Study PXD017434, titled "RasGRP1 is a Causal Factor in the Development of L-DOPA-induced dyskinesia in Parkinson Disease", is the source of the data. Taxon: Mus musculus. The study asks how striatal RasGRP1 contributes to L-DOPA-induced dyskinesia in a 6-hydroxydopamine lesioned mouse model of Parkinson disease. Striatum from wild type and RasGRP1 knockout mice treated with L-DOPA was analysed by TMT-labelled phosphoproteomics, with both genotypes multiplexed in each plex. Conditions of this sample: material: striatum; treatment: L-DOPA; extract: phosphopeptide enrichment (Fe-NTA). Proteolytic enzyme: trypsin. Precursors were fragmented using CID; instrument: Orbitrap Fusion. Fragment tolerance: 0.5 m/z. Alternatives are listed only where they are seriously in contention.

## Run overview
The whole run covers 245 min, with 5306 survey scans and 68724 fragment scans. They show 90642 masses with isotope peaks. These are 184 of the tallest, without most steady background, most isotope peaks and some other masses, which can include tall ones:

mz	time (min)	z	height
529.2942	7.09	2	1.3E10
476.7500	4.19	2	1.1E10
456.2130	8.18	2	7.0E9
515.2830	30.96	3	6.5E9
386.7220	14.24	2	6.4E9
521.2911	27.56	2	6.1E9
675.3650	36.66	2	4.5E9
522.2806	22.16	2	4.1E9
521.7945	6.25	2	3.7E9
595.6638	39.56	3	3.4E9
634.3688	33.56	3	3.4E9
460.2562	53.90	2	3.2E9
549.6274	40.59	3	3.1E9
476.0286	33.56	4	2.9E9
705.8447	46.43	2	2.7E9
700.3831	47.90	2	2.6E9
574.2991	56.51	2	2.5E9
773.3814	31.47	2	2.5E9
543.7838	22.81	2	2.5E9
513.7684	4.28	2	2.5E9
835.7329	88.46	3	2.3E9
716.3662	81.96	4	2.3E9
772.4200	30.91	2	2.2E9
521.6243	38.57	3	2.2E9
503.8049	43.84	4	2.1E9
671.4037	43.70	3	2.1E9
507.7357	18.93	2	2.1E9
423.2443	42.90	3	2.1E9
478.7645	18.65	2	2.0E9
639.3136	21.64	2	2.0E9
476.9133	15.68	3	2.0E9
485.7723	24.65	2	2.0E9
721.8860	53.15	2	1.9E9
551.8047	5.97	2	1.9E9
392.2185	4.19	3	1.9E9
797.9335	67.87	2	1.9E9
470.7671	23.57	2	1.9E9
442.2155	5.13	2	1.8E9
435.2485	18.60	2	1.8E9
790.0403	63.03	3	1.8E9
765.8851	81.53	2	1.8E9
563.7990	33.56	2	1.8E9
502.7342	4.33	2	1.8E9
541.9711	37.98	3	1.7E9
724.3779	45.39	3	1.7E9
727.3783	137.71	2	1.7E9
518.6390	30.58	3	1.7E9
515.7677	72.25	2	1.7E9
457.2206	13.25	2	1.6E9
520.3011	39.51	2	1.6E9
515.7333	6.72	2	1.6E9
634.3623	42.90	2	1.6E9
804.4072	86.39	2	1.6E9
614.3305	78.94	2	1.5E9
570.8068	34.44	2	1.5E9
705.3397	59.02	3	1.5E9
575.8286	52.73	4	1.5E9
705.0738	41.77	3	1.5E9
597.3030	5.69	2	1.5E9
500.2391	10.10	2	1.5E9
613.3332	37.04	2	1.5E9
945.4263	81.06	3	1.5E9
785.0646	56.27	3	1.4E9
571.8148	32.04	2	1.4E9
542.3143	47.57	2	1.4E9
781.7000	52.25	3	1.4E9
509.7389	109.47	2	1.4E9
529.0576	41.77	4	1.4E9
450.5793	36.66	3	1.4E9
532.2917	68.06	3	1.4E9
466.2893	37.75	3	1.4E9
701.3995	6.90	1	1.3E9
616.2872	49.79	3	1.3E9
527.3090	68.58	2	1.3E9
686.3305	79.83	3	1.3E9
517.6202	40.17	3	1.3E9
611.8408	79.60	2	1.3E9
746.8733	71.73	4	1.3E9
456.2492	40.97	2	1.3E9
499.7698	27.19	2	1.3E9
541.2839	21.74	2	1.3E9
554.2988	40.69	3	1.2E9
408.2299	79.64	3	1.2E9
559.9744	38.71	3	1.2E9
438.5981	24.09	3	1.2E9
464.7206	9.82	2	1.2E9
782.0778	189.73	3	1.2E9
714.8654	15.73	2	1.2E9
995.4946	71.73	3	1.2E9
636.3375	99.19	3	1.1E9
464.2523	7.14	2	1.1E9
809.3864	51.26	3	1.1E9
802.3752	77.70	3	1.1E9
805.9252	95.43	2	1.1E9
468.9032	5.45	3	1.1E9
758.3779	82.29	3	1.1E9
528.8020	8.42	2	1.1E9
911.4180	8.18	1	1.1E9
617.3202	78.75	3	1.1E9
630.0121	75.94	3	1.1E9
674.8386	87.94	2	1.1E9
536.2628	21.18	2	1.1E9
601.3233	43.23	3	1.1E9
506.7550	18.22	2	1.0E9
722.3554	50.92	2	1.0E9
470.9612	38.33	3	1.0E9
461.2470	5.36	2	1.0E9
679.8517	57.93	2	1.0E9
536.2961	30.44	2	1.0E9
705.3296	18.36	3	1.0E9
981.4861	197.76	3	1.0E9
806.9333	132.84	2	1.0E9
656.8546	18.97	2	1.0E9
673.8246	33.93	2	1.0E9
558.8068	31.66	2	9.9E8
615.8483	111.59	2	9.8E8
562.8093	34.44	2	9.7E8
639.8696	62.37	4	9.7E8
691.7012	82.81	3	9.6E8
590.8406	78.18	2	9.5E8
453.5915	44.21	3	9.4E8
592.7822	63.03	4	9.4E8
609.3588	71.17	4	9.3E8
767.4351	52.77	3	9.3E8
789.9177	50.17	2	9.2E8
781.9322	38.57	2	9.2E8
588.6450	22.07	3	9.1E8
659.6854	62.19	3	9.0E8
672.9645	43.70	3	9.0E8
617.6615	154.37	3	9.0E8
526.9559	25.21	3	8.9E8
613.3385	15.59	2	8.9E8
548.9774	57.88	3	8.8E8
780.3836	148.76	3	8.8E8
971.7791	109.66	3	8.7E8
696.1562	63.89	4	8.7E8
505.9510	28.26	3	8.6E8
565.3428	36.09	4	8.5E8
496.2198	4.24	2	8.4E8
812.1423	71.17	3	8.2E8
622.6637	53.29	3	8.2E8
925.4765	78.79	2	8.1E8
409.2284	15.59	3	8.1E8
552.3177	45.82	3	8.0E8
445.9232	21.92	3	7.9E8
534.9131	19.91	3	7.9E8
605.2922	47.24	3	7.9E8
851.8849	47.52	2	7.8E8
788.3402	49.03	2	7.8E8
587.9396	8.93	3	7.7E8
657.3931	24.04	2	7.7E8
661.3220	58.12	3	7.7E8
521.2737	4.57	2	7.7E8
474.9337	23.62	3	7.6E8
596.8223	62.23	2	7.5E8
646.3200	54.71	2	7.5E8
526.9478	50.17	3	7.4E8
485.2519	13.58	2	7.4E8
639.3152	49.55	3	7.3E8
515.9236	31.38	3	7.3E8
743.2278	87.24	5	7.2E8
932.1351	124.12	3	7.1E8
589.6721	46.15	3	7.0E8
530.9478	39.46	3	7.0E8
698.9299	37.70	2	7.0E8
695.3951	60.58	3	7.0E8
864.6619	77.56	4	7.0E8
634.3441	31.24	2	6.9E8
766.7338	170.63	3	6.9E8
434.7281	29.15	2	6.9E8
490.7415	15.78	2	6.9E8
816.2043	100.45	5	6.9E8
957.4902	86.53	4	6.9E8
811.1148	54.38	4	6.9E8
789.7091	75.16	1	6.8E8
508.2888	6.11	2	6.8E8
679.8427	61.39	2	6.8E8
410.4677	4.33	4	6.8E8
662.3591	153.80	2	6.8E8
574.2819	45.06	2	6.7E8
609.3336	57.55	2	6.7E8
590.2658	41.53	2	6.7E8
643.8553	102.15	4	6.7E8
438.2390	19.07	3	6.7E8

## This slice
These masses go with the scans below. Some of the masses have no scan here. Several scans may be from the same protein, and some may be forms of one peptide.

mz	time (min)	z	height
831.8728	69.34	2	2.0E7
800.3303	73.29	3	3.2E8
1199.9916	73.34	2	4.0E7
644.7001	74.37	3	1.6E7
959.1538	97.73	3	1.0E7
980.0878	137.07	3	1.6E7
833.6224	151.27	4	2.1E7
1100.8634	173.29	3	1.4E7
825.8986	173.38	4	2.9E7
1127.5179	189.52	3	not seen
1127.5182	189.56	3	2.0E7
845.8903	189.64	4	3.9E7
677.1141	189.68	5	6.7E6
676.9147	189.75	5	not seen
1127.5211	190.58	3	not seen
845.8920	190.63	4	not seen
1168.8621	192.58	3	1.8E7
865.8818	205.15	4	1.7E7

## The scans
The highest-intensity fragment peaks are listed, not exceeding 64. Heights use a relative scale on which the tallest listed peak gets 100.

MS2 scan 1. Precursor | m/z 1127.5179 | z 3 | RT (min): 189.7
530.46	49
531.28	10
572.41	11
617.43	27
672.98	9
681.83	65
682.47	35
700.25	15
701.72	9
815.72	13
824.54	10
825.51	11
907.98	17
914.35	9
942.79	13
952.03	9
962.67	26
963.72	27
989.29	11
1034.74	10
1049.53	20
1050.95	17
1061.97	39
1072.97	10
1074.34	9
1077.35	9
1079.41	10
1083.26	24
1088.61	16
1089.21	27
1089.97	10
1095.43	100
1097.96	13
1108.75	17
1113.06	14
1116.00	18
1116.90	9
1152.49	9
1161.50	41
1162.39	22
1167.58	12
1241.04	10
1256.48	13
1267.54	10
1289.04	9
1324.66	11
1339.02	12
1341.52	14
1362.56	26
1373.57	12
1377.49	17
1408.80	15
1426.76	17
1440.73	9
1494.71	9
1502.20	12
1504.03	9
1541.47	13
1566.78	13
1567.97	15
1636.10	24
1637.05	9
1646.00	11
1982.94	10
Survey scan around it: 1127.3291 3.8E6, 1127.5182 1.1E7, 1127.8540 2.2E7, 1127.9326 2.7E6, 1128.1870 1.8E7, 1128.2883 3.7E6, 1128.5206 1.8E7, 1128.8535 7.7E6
Best hit: [TMT6plex]-GYSYFTGSS[Phospho]PPLS[Phospho]PSTPSESPTFSPGK[TMT6plex] - 35%; [TMT6plex]-GYSYFT[Phospho]GSSPPLS[Phospho]PSTPSESPTFSPGK[TMT6plex] - 25%; [TMT6plex]-GYSYFTGS[Phospho]SPPLS[Phospho]PSTPSESPTFSPGK[TMT6plex] - 15%; [TMT6plex]-GYS[Phospho]YFTGSSPPLS[Phospho]PSTPSESPTFSPGK[TMT6plex] - 10%; something else - 15%
From: Protein bassoon (Bsn, O88737)
Ion assignments, taking the likeliest candidate: 530.46 is y3, 531.28 is y3 iso1, 617.43 is y4, 681.83 is y11++, 700.25 is b4, 824.54 is y14++, 907.98 is y15++, 962.67 is y7, 1049.53 is y8, 1061.97 is y18++, 1161.50 is b9-H3PO4 or b20-H3PO4++, 1267.54 is y22++, 1341.52 is y23++, 1362.56 is y11, 1373.57 is b23-H2O++ or y24-H3PO4++, 1377.49 is b24-H3PO4++, 1566.78 is b12, 1567.97 is b12 iso1

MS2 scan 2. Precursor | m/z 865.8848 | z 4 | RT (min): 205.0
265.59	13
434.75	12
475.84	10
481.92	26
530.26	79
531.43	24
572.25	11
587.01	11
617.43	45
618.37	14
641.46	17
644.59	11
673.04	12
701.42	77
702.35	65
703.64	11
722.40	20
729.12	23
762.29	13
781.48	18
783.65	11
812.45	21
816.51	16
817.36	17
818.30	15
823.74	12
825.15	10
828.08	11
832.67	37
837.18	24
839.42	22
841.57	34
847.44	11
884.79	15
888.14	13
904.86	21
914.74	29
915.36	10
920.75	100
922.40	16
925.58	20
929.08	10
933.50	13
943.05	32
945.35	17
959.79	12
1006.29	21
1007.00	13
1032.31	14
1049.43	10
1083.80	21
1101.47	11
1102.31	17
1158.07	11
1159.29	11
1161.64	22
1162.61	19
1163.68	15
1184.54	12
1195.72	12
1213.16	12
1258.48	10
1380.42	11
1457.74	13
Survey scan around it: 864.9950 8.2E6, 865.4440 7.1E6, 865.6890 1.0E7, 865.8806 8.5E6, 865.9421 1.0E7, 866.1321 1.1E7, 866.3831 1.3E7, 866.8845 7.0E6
Best hit: no reliable match

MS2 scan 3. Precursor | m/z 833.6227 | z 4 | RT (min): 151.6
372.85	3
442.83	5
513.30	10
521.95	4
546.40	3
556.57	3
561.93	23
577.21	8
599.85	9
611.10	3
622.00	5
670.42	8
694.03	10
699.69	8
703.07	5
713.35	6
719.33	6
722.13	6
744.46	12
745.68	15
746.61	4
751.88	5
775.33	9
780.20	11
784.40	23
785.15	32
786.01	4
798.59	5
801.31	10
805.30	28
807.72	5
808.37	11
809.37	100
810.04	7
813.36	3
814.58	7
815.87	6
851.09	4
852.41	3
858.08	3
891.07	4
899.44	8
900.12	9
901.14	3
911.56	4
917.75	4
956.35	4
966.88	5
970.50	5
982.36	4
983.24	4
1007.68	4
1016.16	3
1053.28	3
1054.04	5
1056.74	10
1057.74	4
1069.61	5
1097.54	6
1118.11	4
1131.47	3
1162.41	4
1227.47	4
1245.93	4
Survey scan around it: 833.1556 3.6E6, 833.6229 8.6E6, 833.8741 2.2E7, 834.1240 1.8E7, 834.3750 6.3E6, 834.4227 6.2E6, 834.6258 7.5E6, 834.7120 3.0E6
Best hit: [TMT6plex]-ERS[Phospho]K[TMT6plex]T[Phospho]PPSNLS[Phospho]PIEDAS[Phospho]PTEELR - 60%; [TMT6plex]-ERSK[TMT6plex]T[Phospho]PPS[Phospho]NLS[Phospho]PIEDAS[Phospho]PTEELR - 25%; [TMT6plex]-ERS[Phospho]K[TMT6plex]TPPS[Phospho]NLS[Phospho]PIEDAS[Phospho]PTEELR - 10%
From: Protein bassoon (Bsn, O88737)
Ion assignments, taking the likeliest candidate: 442.83 is y8-H3PO4++, 546.40 is y4, 561.93 is b5-H3PO4++, 744.46 is y6, 745.68 is b14+++, 775.33 is b16-H3PO4+++, 784.40 is b15+++, 808.37 is b9++, 809.37 is parent-H3PO4++++, 810.04 is y14-H3PO4++, 813.36 is y7-H3PO4, 899.44 is b11-H3PO4++, 982.36 is y8, 1056.74 is y18++, 1097.54 is y9, 1118.11 is b14++, 1162.41 is b16-H3PO4++

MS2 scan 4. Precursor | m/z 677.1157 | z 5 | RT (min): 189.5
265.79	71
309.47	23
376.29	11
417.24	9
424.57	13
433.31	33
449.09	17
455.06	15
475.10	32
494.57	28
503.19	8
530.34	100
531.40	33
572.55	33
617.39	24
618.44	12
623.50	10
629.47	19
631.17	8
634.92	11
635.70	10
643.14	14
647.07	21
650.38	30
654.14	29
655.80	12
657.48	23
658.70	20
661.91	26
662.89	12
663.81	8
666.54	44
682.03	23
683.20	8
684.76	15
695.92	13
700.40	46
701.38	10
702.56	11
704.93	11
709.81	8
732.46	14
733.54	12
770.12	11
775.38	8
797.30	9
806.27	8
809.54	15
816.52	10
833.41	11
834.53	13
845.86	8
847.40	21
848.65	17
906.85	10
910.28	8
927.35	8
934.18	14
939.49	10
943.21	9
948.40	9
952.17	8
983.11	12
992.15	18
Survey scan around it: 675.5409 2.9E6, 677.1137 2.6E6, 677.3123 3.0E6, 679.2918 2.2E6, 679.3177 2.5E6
Best hit: [TMT6plex]-GYSYFTGSS[Phospho]PPLS[Phospho]PSTPSESPTFSPGK[TMT6plex] picked at isotope +1 - 40%; [TMT6plex]-GYSYFTGS[Phospho]SPPLS[Phospho]PSTPSESPTFSPGK[TMT6plex] picked at isotope +1 - 10%; [TMT6plex]-GYSYFTGS[Phospho]S[Phospho]PPLSPSTPSESPTFSPGK[TMT6plex] picked at isotope +1 - 5%; something else - 45%
From: Protein bassoon (Bsn, O88737), if the peptide is right
Ion assignments, taking the likeliest candidate: 265.79 is y3++, 376.29 is y1, 433.31 is y2, 503.19 is b7++, 530.34 is y3, 531.40 is y3 iso1, 617.39 is y4, 618.44 is y4 iso1, 657.48 is parent-H3PO4^5, 682.03 is y11++, 700.40 is b4, 701.38 is b4 iso1, 847.40 is b5, 910.28 is b15-H3PO4++, 948.40 is b6

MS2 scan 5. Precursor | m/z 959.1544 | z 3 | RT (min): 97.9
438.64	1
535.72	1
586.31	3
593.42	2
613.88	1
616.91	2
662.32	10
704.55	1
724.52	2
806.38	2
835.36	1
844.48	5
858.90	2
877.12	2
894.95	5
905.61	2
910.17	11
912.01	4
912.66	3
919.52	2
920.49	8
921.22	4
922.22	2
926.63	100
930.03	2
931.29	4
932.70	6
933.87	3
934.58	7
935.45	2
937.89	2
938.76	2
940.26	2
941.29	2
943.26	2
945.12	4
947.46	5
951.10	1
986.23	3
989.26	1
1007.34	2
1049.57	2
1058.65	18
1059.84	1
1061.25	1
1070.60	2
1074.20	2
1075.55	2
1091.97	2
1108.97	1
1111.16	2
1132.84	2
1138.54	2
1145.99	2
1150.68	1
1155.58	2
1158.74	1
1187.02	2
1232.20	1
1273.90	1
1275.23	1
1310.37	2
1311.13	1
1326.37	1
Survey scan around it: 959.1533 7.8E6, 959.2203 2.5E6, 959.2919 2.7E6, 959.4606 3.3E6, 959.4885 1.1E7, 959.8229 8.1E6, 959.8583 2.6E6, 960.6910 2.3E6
Best hit: [TMT6plex]-SLYS[Phospho]PTETPSGSSTTPSSGRPLK[TMT6plex] - 45%; something else - 55%
From: Protein bassoon (Bsn, O88737), if the peptide is right
Ion assignments: 662.32 is b4-H3PO4, 926.63 is parent-H3PO4+++, 1049.57 is y19-H2O++, 1058.65 is y19++ or b19-H2O++, 1070.60 is y8

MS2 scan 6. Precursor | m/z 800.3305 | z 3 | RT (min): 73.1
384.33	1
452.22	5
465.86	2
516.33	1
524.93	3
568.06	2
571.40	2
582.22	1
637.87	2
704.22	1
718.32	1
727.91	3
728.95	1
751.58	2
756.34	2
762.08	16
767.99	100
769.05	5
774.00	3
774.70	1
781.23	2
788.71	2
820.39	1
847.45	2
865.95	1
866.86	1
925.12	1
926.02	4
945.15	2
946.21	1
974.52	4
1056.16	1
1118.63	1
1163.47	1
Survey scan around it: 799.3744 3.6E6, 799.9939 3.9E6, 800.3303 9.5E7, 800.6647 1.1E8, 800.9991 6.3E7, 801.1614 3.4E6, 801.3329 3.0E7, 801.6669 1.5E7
Best hit: [TMT6plex]-SQGS[Phospho]FEYQDTQDHDYGGR - 75%; [TMT6plex]-S[Phospho]QGSFEYQDTQDHDYGGR - 10%
From: Protein bassoon (Bsn, O88737)
Ion assignments, taking the likeliest candidate: 452.22 is y4, 524.93 is y9++, 571.40 is b4-H3PO4, 727.91 is y12++, 767.99 is parent-H3PO4+++, 847.45 is b6-H3PO4, 974.52 is b14++

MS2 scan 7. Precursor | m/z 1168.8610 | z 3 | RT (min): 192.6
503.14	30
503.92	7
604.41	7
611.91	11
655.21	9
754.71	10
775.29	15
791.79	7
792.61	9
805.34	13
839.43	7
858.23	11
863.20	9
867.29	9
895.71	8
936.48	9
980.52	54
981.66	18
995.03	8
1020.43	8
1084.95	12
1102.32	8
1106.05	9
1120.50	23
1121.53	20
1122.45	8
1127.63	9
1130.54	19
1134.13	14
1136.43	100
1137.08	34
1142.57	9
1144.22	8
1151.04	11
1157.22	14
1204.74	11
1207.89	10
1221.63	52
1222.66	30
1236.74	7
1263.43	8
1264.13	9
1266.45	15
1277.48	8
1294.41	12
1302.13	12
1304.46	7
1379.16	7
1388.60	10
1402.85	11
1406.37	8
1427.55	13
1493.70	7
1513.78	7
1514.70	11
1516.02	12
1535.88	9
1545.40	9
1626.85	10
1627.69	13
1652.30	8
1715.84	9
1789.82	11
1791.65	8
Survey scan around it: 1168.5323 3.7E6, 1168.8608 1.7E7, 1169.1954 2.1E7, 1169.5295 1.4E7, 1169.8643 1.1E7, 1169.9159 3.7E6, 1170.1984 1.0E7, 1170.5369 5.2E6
Best hit: [TMT6plex]-SGSEYNLPAFMSLYS[Phospho]PTETPSGSSTTPSSGR - 80%; [TMT6plex]-SGSEYNLPAFMSLYSPT[Phospho]ETPSGSSTTPSSGR - 5%; something else - 15%
From: Protein bassoon (Bsn, O88737)
Ion assignments, taking the likeliest candidate: 503.14 is y5, 604.41 is y6, 775.29 is y8-NH3 or y16++, 792.61 is y8, 839.43 is a6, 858.23 is y17++, 867.29 is b6, 895.71 is b14++, 936.48 is y10, 980.52 is b7, 981.66 is b7 iso1, 1102.32 is y12-H2O, 1120.50 is y12, 1121.53 is y12 iso1, 1136.43 is parent-H3PO4+++, 1142.57 is b18++, 1144.22 is b19-H3PO4++, 1221.63 is y13, 1222.66 is y13 iso1, 1263.43 is y24++, 1304.46 is b22-H2O++, 1513.78 is b12, 1626.85 is b13, 1715.84 is y17, 1789.82 is b14

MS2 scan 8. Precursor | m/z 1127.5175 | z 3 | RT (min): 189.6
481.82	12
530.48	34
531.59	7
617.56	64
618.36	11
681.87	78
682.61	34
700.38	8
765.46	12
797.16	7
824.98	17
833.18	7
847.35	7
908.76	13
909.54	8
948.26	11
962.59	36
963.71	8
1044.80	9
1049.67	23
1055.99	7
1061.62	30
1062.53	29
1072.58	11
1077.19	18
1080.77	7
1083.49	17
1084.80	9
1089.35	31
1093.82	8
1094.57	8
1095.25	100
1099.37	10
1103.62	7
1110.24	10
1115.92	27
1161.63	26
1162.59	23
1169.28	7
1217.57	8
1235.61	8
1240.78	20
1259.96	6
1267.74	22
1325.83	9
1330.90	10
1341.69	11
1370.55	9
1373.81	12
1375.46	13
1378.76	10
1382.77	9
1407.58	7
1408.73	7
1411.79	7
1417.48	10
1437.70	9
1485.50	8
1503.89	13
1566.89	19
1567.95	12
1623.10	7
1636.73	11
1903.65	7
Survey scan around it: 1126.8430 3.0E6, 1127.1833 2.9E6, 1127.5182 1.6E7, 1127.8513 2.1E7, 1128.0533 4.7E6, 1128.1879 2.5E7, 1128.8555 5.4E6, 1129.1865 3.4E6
Best hit: [TMT6plex]-GYSYFTGSS[Phospho]PPLS[Phospho]PSTPSESPTFSPGK[TMT6plex] - 20%; [TMT6plex]-GYSYFTGS[Phospho]SPPLS[Phospho]PSTPSESPTFSPGK[TMT6plex] - 15%; [TMT6plex]-GYSYFTGSS[Phospho]PPLSPST[Phospho]PSESPTFSPGK[TMT6plex] - 10%; [TMT6plex]-GYSYFTGSSPPLS[Phospho]PST[Phospho]PSESPTFSPGK[TMT6plex] - 10%; something else - 45%
From: Protein bassoon (Bsn, O88737), if the peptide is right
Ion assignments, taking the likeliest candidate: 481.82 is y7++, 530.48 is y3, 531.59 is y3 iso1, 617.56 is y4, 618.36 is y4 iso1, 681.87 is y11++, 700.38 is b4, 847.35 is b5, 962.59 is y7, 963.71 is y7 iso1, 1049.67 is y8, 1061.62 is y18++, 1095.25 is parent-H3PO4+++, 1267.74 is y22++, 1373.81 is b23-H2O++ or y24-H3PO4++, 1382.77 is b23++, 1417.48 is y25-H3PO4++ or b24-H2O++, 1566.89 is b12, 1567.95 is b12 iso1

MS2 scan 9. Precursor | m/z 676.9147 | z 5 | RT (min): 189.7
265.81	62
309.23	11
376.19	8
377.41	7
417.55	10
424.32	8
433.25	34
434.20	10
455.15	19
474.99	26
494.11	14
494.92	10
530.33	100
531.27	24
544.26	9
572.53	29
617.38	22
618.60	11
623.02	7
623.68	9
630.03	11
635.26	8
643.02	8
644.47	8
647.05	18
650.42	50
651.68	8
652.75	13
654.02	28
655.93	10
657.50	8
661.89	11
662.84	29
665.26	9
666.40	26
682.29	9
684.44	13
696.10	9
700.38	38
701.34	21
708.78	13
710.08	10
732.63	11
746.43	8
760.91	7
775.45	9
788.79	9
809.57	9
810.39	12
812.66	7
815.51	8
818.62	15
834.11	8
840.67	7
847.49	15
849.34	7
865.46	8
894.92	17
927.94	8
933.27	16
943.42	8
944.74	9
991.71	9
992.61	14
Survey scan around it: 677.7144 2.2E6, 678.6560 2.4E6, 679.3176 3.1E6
Best hit: [TMT6plex]-GYSYFTGSS[Phospho]PPLS[Phospho]PSTPSESPTFSPGK[TMT6plex] - 15%; [TMT6plex]-GYSYFTGSSPPLS[Phospho]PSTPSES[Phospho]PTFSPGK[TMT6plex] - 10%; [TMT6plex]-GYSYFTGSS[Phospho]PPLSPSTPSES[Phospho]PTFSPGK[TMT6plex] - 10%; [TMT6plex]-GYSYFTGSSPPLSPST[Phospho]PSES[Phospho]PTFSPGK[TMT6plex] - 5%; something else - 60%
From: Protein bassoon (Bsn, O88737), if the peptide is right
Ion assignments, taking the likeliest candidate: 265.81 is y3++, 309.23 is y4++, 376.19 is y1, 433.25 is y2, 434.20 is y2 iso1, 530.33 is y3, 531.27 is y3 iso1, 617.38 is y4, 657.50 is parent-H3PO4^5, 682.29 is b4-H2O, 700.38 is b4, 701.34 is b4 iso1, 746.43 is y5-H2O, 815.51 is y14-H2O++, 818.62 is b13-H3PO4++, 847.49 is b5 or y6-H2O, 865.46 is y6

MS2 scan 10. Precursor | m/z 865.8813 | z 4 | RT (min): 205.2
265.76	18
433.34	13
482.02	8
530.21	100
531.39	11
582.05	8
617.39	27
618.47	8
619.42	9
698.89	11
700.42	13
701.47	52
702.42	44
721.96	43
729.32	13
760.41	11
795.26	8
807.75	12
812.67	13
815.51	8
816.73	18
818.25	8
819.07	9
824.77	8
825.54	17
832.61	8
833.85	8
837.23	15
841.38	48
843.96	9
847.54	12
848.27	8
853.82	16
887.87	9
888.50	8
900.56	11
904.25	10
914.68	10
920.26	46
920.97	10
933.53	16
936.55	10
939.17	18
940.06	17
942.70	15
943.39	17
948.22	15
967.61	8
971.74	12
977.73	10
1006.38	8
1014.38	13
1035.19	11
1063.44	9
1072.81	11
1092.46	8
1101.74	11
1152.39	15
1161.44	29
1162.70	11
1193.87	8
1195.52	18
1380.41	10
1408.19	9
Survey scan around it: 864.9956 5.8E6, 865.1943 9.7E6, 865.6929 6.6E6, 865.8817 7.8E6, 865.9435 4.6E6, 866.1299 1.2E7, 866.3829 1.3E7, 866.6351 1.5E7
Best hit: [TMT6plex]-GYSYFTGSS[Phospho]PPLS[Phospho]PSTPSES[Phospho]PTFSPGK[TMT6plex] - 35%; [TMT6plex]-GYSYFTGSSPPLS[Phospho]PST[Phospho]PSES[Phospho]PTFSPGK[TMT6plex] - 15%; [TMT6plex]-GYSYFTGSS[Phospho]PPLSPSTPS[Phospho]ES[Phospho]PTFSPGK[TMT6plex] - 5%; [TMT6plex]-GYSYFTGSS[Phospho]PPLSPST[Phospho]PSES[Phospho]PTFSPGK[TMT6plex] - 5%; something else - 40%
From: Protein bassoon (Bsn, O88737), if the peptide is right
Ion assignments, taking the likeliest candidate: 265.76 is y3++, 433.34 is y2, 482.02 is y7++, 530.21 is y3, 531.39 is y3 iso1, 617.39 is y4, 618.47 is y4 iso1, 700.42 is b4, 721.96 is y11++, 815.51 is y14-H3PO4++, 818.25 is b13-H3PO4++, 841.38 is parent-H3PO4++++, 847.54 is b5 or y6-H2O, 948.22 is y15++, 1092.46 is b8, 1101.74 is y18++, 1161.44 is b9-H3PO4

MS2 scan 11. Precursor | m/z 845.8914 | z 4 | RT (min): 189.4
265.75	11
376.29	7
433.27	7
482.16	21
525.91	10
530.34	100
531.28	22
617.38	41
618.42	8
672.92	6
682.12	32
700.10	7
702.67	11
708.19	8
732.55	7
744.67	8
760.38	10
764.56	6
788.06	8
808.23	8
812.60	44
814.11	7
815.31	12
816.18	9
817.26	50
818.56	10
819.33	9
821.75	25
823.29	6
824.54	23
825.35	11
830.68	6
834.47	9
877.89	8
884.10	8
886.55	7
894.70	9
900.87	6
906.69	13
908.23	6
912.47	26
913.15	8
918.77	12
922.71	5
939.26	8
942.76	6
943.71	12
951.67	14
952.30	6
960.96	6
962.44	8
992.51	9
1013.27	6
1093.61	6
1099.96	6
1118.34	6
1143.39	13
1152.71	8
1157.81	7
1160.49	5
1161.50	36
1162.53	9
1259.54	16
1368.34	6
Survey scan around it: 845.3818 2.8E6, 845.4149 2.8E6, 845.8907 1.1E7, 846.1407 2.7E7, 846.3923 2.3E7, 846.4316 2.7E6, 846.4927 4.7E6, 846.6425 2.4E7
Best hit: [TMT6plex]-GYSYFTGSS[Phospho]PPLS[Phospho]PSTPSESPTFSPGK[TMT6plex] - 30%; [TMT6plex]-GYSYFT[Phospho]GSSPPLS[Phospho]PSTPSESPTFSPGK[TMT6plex] - 20%; [TMT6plex]-GYS[Phospho]YFTGSSPPLS[Phospho]PSTPSESPTFSPGK[TMT6plex] - 15%; [TMT6plex]-GYSYFTGS[Phospho]SPPLS[Phospho]PSTPSESPTFSPGK[TMT6plex] - 15%; something else - 20%
From: Protein bassoon (Bsn, O88737), if the peptide is right
Ion assignments, taking the likeliest candidate: 265.75 is y3++, 376.29 is y1, 530.34 is y3, 531.28 is y3 iso1, 617.38 is y4, 618.42 is y4 iso1, 682.12 is y11++, 732.55 is y12++, 764.56 is y5, 818.56 is b13-H3PO4++, 821.75 is parent-H3PO4++++, 824.54 is y14++, 908.23 is y15++, 960.96 is b16-H3PO4++, 962.44 is y7, 1161.50 is b9-H3PO4 or b20-H3PO4++, 1259.54 is b9

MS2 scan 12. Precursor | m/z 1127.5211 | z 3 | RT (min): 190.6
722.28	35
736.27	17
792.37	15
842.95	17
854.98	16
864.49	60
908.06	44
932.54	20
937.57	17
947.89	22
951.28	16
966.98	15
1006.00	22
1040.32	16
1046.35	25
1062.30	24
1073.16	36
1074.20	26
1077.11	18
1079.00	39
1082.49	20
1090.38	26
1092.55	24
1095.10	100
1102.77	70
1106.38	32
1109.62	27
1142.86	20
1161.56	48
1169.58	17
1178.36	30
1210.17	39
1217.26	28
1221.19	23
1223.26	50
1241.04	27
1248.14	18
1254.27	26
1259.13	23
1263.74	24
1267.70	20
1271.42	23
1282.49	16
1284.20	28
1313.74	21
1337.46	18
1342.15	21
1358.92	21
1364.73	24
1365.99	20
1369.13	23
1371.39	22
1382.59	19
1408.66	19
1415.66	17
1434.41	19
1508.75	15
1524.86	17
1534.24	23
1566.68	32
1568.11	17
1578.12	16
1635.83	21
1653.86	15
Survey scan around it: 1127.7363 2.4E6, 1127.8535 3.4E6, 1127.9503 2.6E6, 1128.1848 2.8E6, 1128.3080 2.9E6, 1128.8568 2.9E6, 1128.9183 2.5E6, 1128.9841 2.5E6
Best hit: [TMT6plex]-GYSYFTGSS[Phospho]PPLSPSTPSES[Phospho]PTFSPGK[TMT6plex] - 35%; [TMT6plex]-GYSYFTGSS[Phospho]PPLSPSTPSESPTFS[Phospho]PGK[TMT6plex] - 10%; [TMT6plex]-GYSYFTGSSPPLS[Phospho]PSTPSES[Phospho]PTFSPGK[TMT6plex] - 5%; [TMT6plex]-GYSYFTGSS[Phospho]PPLSPSTPS[Phospho]ESPTFSPGK[TMT6plex] - 5%; something else - 45%
From: Protein bassoon (Bsn, O88737), if the peptide is right
Ion assignments, taking the likeliest candidate: 864.49 is y14++, 908.06 is y15++, 1092.55 is b8, 1095.10 is parent-H3PO4+++, 1210.17 is b20++, 1217.26 is y21++, 1267.70 is y22++, 1382.59 is b23++, 1566.68 is b12, 1653.86 is b13

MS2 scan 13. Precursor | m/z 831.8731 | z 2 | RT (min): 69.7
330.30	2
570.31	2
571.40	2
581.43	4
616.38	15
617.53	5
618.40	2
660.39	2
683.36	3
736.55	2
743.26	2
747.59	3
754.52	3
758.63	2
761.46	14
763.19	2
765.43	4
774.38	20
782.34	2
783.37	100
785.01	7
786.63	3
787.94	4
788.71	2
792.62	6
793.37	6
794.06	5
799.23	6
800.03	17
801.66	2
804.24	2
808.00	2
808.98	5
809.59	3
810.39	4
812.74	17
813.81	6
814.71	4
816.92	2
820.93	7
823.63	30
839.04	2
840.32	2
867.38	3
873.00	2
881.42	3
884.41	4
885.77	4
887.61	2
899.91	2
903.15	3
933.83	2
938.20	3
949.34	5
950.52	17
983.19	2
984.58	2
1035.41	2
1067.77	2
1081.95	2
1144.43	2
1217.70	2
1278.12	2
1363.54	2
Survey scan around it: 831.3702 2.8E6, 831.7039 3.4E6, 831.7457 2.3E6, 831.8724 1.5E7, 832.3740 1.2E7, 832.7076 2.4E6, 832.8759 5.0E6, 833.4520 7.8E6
Best hit: [TMT6plex]-GYMTPTS[Phospho]PAGSER - 60%; [TMT6plex]-GYMT[Phospho]PTSPAGSER - 35%
From: Protein bassoon (Bsn, O88737)
Ion assignments, taking the likeliest candidate: 581.43 is b3, 616.38 is y6, 617.53 is y6 iso1, 761.46 is b5-H2O, 765.43 is y7-H2O, 783.37 is y7, 786.63 is y8-H3PO4, 867.38 is y8-NH3, 884.41 is y8, 949.34 is b7-H3PO4, 984.58 is y10-H3PO4

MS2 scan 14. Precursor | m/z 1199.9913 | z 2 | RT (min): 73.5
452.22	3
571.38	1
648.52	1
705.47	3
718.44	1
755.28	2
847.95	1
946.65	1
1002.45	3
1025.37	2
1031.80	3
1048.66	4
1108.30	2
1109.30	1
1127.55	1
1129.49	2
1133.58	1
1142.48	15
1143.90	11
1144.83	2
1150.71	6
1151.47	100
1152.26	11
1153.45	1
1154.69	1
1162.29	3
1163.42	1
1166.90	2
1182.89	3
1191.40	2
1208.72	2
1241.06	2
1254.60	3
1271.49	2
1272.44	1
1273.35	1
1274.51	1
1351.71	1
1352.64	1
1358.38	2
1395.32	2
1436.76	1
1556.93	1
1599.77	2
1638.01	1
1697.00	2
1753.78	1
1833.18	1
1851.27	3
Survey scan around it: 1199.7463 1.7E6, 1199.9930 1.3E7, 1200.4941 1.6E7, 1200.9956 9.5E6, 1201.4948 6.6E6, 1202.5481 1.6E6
Best hit: [TMT6plex]-SQGS[Phospho]FEYQDTQDHDYGGR - 50%; [TMT6plex]-S[Phospho]QGSFEYQDTQDHDYGGR - 30%; [TMT6plex]-SQGSFEY[Phospho]QDTQDHDYGGR - 10%
From: Protein bassoon (Bsn, O88737)
Ion assignments, taking the likeliest candidate: 452.22 is y4, 571.38 is b4-H3PO4, 718.44 is b5-H3PO4, 1048.66 is y9, 1151.47 is parent-H3PO4++, 1208.72 is a8

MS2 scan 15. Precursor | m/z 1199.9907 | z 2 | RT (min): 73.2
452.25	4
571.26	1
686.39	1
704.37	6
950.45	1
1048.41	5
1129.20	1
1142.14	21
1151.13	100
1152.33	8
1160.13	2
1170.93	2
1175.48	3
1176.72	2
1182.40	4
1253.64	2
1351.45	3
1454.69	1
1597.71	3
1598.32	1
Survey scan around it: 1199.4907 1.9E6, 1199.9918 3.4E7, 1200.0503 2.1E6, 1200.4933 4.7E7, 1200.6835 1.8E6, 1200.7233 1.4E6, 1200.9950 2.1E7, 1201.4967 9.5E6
Best hit: [TMT6plex]-SQGS[Phospho]FEYQDTQDHDYGGR - 50%; [TMT6plex]-S[Phospho]QGSFEYQDTQDHDYGGR - 40%
From: Protein bassoon (Bsn, O88737)
Ion assignments, taking the likeliest candidate: 452.25 is y4, 571.26 is b4-H3PO4, 686.39 is y6-H2O, 704.37 is y6, 1048.41 is y9, 1151.13 is parent-H3PO4++, 1253.64 is b9-H3PO4, 1351.45 is b9, 1597.71 is b12-H3PO4

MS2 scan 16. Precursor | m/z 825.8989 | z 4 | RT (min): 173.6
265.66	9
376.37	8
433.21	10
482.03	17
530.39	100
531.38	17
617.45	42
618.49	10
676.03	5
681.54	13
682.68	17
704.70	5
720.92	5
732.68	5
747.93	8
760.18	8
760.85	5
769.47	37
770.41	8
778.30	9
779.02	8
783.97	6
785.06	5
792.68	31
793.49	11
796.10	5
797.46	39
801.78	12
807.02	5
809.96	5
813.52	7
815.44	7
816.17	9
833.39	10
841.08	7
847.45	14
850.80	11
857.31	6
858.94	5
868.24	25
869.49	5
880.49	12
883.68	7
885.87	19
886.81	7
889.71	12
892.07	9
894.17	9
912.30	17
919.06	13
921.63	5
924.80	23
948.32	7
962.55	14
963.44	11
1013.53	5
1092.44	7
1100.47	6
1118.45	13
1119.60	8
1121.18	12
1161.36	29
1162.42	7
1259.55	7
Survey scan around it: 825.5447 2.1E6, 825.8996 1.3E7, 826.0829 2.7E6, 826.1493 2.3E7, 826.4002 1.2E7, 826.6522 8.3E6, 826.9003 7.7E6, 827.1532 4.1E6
Best hit: [TMT6plex]-GYSYFTGSS[Phospho]PPLSPSTPSESPTFSPGK[TMT6plex] - 45%; [TMT6plex]-GYSYFTGSSPPLS[Phospho]PSTPSESPTFSPGK[TMT6plex] - 30%; [TMT6plex]-GYSYFTGSSPPLSPST[Phospho]PSESPTFSPGK[TMT6plex] - 5%; something else - 20%
From: Protein bassoon (Bsn, O88737), if the peptide is right
Ion assignments, taking the likeliest candidate: 265.66 is y3++, 376.37 is y1, 482.03 is y7++, 530.39 is y3, 531.38 is y3 iso1, 617.45 is y4, 618.49 is y4 iso1, 732.68 is y12++, 778.30 is b13-H3PO4++, 801.78 is parent-H3PO4++++, 815.44 is y14-H2O++, 847.45 is b5, 858.94 is y15-H2O++, 868.24 is y15++, 924.80 is y16++, 948.32 is b6, 962.55 is y7, 963.44 is y7 iso1, 1092.44 is b8, 1121.18 is b20-H3PO4++, 1259.55 is b9

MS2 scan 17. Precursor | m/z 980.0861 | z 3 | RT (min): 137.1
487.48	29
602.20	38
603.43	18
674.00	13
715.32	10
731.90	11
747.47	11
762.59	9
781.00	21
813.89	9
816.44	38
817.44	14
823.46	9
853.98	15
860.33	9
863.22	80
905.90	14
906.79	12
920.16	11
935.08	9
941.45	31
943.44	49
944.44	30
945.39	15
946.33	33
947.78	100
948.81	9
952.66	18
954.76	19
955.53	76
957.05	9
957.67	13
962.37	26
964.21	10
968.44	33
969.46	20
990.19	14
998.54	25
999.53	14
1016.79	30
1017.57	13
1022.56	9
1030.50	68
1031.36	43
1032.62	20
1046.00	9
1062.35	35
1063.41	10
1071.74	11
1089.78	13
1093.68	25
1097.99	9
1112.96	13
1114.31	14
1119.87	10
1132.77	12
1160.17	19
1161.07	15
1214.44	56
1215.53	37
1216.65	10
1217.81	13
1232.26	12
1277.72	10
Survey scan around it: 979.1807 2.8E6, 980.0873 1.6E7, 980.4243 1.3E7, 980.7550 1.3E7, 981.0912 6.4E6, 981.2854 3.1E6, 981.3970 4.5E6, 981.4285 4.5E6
Best hit: [TMT6plex]-SSC[Carbamidomethyl]SEYSPSPS[Phospho]LDSEAETLDGGPTR - 70%; [TMT6plex]-SSC[Carbamidomethyl]SEYSPS[Phospho]PSLDSEAETLDGGPTR - 20%; [TMT6plex]-SSC[Carbamidomethyl]SEYSPSPSLDS[Phospho]EAETLDGGPTR - 5%
From: Protein bassoon (Bsn, O88737)
Ion assignments, taking the likeliest candidate: 487.48 is y5, 602.20 is y6, 715.32 is y7, 747.47 is b12-H3PO4++, 816.44 is y8, 817.44 is y8 iso1, 853.98 is b13++ or y16-H2O++, 863.22 is y16++, 943.44 is b6, 944.44 is b6 iso1, 947.78 is parent-H3PO4+++, 998.54 is y19++ or y10-H2O, 1016.79 is y10, 1030.50 is b7, 1031.36 is b7 iso1, 1062.35 is b17++, 1160.17 is b19-H2O++, 1214.44 is b9, 1215.53 is b9 iso1

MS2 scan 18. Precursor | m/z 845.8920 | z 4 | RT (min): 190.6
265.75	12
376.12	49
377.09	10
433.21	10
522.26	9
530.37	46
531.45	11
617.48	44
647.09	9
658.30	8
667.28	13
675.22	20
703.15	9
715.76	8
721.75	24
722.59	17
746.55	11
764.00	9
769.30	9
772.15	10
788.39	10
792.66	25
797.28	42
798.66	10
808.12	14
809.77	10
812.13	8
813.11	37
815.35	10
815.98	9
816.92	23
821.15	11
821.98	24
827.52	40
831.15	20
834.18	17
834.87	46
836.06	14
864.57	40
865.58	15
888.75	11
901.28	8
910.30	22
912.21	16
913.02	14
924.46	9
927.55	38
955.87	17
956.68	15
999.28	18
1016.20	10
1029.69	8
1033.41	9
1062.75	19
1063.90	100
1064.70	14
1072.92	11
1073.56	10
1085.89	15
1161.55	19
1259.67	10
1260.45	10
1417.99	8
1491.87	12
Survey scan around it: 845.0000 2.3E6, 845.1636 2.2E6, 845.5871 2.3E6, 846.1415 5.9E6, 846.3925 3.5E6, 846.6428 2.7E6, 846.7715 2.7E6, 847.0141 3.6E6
Best hit: [TMT6plex]-GYS[Phospho]YFTGSSPPLSPSTPSES[Phospho]PTFSPGK[TMT6plex] - 20%; [TMT6plex]-GY[Phospho]SYFTGSSPPLSPSTPSES[Phospho]PTFSPGK[TMT6plex] - 10%; [TMT6plex]-GYSYFTGSS[Phospho]PPLSPSTPSES[Phospho]PTFSPGK[TMT6plex] - 10%; [TMT6plex]-GYSY[Phospho]FTGSSPPLSPSTPSES[Phospho]PTFSPGK[TMT6plex] - 5%; something else - 55%
From: Protein bassoon (Bsn, O88737), if the peptide is right
Ion assignments, taking the likeliest candidate: 265.75 is y3++, 376.12 is y1, 377.09 is y1 iso1, 433.21 is y2 or y6++, 530.37 is y3, 531.45 is y3 iso1, 617.48 is y4, 746.55 is y5-H2O, 815.98 is y13++, 827.52 is b13++, 864.57 is y14++, 927.55 is b5, 1259.67 is b9

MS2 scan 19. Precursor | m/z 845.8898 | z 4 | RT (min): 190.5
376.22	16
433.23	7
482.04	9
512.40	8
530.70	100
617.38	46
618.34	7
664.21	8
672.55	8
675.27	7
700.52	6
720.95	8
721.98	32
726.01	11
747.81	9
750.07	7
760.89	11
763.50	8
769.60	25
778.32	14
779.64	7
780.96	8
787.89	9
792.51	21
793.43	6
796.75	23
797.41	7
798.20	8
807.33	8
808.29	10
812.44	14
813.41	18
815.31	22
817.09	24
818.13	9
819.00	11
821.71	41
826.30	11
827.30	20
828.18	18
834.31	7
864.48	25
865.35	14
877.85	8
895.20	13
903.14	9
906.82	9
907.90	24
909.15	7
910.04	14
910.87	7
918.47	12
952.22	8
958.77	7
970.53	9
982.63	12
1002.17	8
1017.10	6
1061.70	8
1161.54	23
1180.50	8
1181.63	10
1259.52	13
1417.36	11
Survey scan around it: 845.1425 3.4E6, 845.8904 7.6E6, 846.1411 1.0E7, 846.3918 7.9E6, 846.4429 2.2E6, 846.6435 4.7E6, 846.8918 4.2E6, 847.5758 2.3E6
Best hit: [TMT6plex]-GYSYFTGSS[Phospho]PPLSPSTPSES[Phospho]PTFSPGK[TMT6plex] - 25%; [TMT6plex]-GYSYFT[Phospho]GSSPPLSPSTPSES[Phospho]PTFSPGK[TMT6plex] - 10%; [TMT6plex]-GYSYFTGS[Phospho]SPPLSPSTPSES[Phospho]PTFSPGK[TMT6plex] - 10%; [TMT6plex]-GYS[Phospho]YFTGSSPPLSPSTPSES[Phospho]PTFSPGK[TMT6plex] - 5%; something else - 50%
From: Protein bassoon (Bsn, O88737), if the peptide is right
Ion assignments, taking the likeliest candidate: 376.22 is y1, 482.04 is y7++, 512.40 is y3-H2O, 530.70 is y3, 617.38 is y4, 618.34 is y4 iso1, 700.52 is b4, 721.98 is y11++, 778.32 is b13-H3PO4++, 821.71 is parent-H3PO4++++, 827.30 is b13++ or b14-H3PO4++, 864.48 is y14++, 907.90 is y15++, 1061.70 is y18++, 1259.52 is b9, 1417.36 is y25-H3PO4++ or b24-H2O++

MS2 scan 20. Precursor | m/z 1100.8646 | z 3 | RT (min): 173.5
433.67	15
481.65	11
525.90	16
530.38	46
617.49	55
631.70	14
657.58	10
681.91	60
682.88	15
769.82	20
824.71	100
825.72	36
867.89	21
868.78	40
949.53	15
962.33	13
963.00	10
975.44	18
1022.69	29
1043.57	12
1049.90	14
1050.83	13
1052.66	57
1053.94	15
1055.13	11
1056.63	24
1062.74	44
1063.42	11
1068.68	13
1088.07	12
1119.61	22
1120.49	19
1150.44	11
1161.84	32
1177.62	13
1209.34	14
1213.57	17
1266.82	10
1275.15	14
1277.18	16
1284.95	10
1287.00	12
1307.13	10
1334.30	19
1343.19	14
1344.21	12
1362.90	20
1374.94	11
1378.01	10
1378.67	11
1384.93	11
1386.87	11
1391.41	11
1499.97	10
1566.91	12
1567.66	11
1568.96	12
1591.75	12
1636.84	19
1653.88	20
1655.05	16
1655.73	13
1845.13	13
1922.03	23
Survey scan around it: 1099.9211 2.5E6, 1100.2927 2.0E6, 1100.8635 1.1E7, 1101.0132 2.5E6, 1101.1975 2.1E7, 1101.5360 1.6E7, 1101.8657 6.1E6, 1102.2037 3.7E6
Best hit: [TMT6plex]-GYSYFTGSS[Phospho]PPLSPSTPSESPTFSPGK[TMT6plex] - 35%; [TMT6plex]-GYS[Phospho]YFTGSSPPLSPSTPSESPTFSPGK[TMT6plex] - 20%; [TMT6plex]-GYSYFTGS[Phospho]SPPLSPSTPSESPTFSPGK[TMT6plex] - 10%; [TMT6plex]-GYSYFT[Phospho]GSSPPLSPSTPSESPTFSPGK[TMT6plex] - 10%; something else - 25%
From: Protein bassoon (Bsn, O88737), if the peptide is right
Ion assignments, taking the likeliest candidate: 433.67 is y6++ or y2, 530.38 is y3, 617.49 is y4, 681.91 is y11++, 824.71 is y14++, 867.89 is y15++, 1049.90 is y8, 1068.68 is parent-H3PO4+++, 1362.90 is y11, 1566.91 is b12, 1653.88 is b13, 1655.05 is b13 iso1

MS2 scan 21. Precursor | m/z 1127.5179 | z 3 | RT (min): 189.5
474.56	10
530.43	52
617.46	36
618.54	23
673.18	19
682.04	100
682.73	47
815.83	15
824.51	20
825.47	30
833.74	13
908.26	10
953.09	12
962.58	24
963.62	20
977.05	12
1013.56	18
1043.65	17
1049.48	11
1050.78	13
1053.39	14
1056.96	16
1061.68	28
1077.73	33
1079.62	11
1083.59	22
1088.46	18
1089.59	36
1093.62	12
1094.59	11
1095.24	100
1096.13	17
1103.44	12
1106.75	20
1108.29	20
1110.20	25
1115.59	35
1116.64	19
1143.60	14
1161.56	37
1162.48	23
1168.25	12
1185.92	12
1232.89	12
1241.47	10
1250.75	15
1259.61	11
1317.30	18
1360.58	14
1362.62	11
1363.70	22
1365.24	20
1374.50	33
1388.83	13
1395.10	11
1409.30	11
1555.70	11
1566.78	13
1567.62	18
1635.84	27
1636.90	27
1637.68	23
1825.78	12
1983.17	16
Best hit: [TMT6plex]-GYSYFTGSS[Phospho]PPLS[Phospho]PSTPSESPTFSPGK[TMT6plex] - 25%; [TMT6plex]-GYS[Phospho]YFTGSSPPLS[Phospho]PSTPSESPTFSPGK[TMT6plex] - 15%; [TMT6plex]-GYSYFTGS[Phospho]SPPLS[Phospho]PSTPSESPTFSPGK[TMT6plex] - 10%; [TMT6plex]-GYSYFT[Phospho]GSSPPLS[Phospho]PSTPSESPTFSPGK[TMT6plex] - 10%; something else - 40%
From: Protein bassoon (Bsn, O88737), if the peptide is right
Ion assignments, taking the likeliest candidate: 530.43 is y3, 617.46 is y4, 682.04 is y11++, 824.51 is y14++, 908.26 is y15++, 962.58 is y7, 1049.48 is y8 or b17-H2O++, 1053.39 is b18-H3PO4++ or y18-NH3++, 1061.68 is y18++, 1095.24 is parent-H3PO4+++, 1168.25 is y21-H3PO4++, 1241.47 is b9-H2O, 1259.61 is b9, 1362.62 is y11, 1566.78 is b12, 1635.84 is b13-H3PO4, 1636.90 is b13-H3PO4 iso1

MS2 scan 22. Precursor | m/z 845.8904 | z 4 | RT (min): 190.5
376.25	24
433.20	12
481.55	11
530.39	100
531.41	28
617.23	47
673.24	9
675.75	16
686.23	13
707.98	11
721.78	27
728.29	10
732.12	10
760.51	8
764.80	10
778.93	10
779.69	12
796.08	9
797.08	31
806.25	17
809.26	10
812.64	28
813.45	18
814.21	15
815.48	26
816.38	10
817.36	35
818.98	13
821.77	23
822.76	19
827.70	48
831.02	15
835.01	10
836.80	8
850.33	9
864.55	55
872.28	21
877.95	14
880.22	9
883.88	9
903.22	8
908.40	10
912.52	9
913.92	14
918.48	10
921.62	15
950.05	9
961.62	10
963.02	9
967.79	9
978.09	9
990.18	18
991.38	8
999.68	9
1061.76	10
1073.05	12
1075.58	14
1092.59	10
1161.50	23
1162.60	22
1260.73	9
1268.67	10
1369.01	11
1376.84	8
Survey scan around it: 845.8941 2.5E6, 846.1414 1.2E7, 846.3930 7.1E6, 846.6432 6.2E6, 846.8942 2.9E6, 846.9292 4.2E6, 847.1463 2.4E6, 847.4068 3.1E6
Best hit: [TMT6plex]-GYSYFTGSS[Phospho]PPLSPSTPSES[Phospho]PTFSPGK[TMT6plex] - 45%; [TMT6plex]-GYSYFTGSSPPLS[Phospho]PSTPSES[Phospho]PTFSPGK[TMT6plex] - 15%; [TMT6plex]-GYSYFTGSS[Phospho]PPLSPSTPS[Phospho]ESPTFSPGK[TMT6plex] - 5%; something else - 35%
From: Protein bassoon (Bsn, O88737), if the peptide is right
Ion assignments, taking the likeliest candidate: 376.25 is y1, 433.20 is y2, 530.39 is y3, 531.41 is y3 iso1, 617.23 is y4, 821.77 is parent-H3PO4++++, 827.70 is b13++, 864.55 is y14++, 908.40 is y15++, 1061.76 is y18++, 1092.59 is b8, 1161.50 is b9-H3PO4 or b20-H3PO4++, 1376.84 is b24-H3PO4++

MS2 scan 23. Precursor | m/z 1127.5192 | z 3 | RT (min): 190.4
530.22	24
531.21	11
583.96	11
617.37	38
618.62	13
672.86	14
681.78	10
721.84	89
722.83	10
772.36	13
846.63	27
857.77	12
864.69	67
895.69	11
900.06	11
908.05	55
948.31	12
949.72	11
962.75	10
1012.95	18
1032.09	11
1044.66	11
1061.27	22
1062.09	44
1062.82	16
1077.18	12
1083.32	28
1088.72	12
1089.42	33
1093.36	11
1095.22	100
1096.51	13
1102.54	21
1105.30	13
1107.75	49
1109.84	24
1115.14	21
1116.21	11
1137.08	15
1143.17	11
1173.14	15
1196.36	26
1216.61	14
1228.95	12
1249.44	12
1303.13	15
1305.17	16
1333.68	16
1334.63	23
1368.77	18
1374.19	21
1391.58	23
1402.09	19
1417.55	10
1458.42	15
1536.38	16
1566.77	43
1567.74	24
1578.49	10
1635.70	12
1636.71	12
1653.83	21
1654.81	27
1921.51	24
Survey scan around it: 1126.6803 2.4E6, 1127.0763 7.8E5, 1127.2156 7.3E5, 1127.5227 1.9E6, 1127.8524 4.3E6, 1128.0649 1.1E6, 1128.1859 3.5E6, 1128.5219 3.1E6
Best hit: [TMT6plex]-GYSYFTGSS[Phospho]PPLSPSTPSES[Phospho]PTFSPGK[TMT6plex] - 50%; [TMT6plex]-GYSYFTGS[Phospho]SPPLSPSTPSES[Phospho]PTFSPGK[TMT6plex] - 15%; [TMT6plex]-GYSY[Phospho]FTGSSPPLSPSTPSES[Phospho]PTFSPGK[TMT6plex] - 10%; something else - 25%
From: Protein bassoon (Bsn, O88737), if the peptide is right
Ion assignments, taking the likeliest candidate: 530.22 is y3, 531.21 is y3 iso1, 617.37 is y4, 721.84 is y11++, 772.36 is y12++, 864.69 is y14++, 908.05 is y15++, 948.31 is b6, 962.75 is y7, 1095.22 is parent-H3PO4+++, 1333.68 is b23-H3PO4++, 1566.77 is b12, 1567.74 is b12 iso1, 1653.83 is b13

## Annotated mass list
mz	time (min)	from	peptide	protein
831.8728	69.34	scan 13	[TMT6plex]-GYMTPTS[Phospho]PAGSER (site uncertain)	Bsn
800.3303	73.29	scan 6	[TMT6plex]-SQGS[Phospho]FEYQDTQDHDYGGR (site uncertain)	Bsn
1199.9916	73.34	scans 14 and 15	[TMT6plex]-SQGS[Phospho]FEYQDTQDHDYGGR (site uncertain)	Bsn
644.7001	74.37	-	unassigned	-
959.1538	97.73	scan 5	[TMT6plex]-SLYS[Phospho]PTETPSGSSTTPSSGRPLK[TMT6plex] (only a guess)	Bsn, if the peptide is right
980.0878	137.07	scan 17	[TMT6plex]-SSC[Carbamidomethyl]SEYSPSPS[Phospho]LDSEAETLDGGPTR (site uncertain)	Bsn
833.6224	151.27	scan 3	[TMT6plex]-ERS[Phospho]K[TMT6plex]T[Phospho]PPSNLS[Phospho]PIEDAS[Phospho]PTEELR (site uncertain)	Bsn
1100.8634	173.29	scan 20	[TMT6plex]-GYSYFTGSS[Phospho]PPLSPSTPSESPTFSPGK[TMT6plex] (only a guess)	Bsn, if the peptide is right
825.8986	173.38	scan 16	[TMT6plex]-GYSYFTGSS[Phospho]PPLSPSTPSESPTFSPGK[TMT6plex] (only a guess)	Bsn, if the peptide is right
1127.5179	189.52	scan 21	[TMT6plex]-GYSYFTGSS[Phospho]PPLS[Phospho]PSTPSESPTFSPGK[TMT6plex] (only a guess)	Bsn, if the peptide is right
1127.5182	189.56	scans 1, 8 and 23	[TMT6plex]-GYSYFTGSS[Phospho]PPLSPSTPSES[Phospho]PTFSPGK[TMT6plex] (only a guess)	Bsn, if the peptide is right
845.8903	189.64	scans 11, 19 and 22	[TMT6plex]-GYSYFTGSS[Phospho]PPLSPSTPSES[Phospho]PTFSPGK[TMT6plex] (only a guess)	Bsn, if the peptide is right
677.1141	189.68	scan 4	[TMT6plex]-GYSYFTGSS[Phospho]PPLS[Phospho]PSTPSESPTFSPGK[TMT6plex] picked at isotope +1 (only a guess)	Bsn, if the peptide is right
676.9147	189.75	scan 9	[TMT6plex]-GYSYFTGSS[Phospho]PPLS[Phospho]PSTPSESPTFSPGK[TMT6plex] (only a guess)	Bsn, if the peptide is right
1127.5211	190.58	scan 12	[TMT6plex]-GYSYFTGSS[Phospho]PPLSPSTPSES[Phospho]PTFSPGK[TMT6plex] (only a guess)	Bsn, if the peptide is right
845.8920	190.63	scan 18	[TMT6plex]-GYS[Phospho]YFTGSSPPLSPSTPSES[Phospho]PTFSPGK[TMT6plex] (only a guess)	Bsn, if the peptide is right
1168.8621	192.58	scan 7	[TMT6plex]-SGSEYNLPAFMSLYS[Phospho]PTETPSGSSTTPSSGR (site uncertain)	Bsn
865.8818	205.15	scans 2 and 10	[TMT6plex]-GYSYFTGSS[Phospho]PPLS[Phospho]PSTPSES[Phospho]PTFSPGK[TMT6plex] (only a guess)	Bsn, if the peptide is right

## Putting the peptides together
- Scans 1, 3, 6, 7, 13, 14, 15 and 17: 6 peptides of Protein bassoon (Bsn, O88737). These scans cover residues 1098-1120, 1131-1155, 1159-1189, 1233-1250, 1401-1413 and 1474-1500 of its 3942 residues. Scans 4, 5, 8, 9, 10, 11, 12, 16, 18, 19, 20, 21, 22 and 23 may belong here too.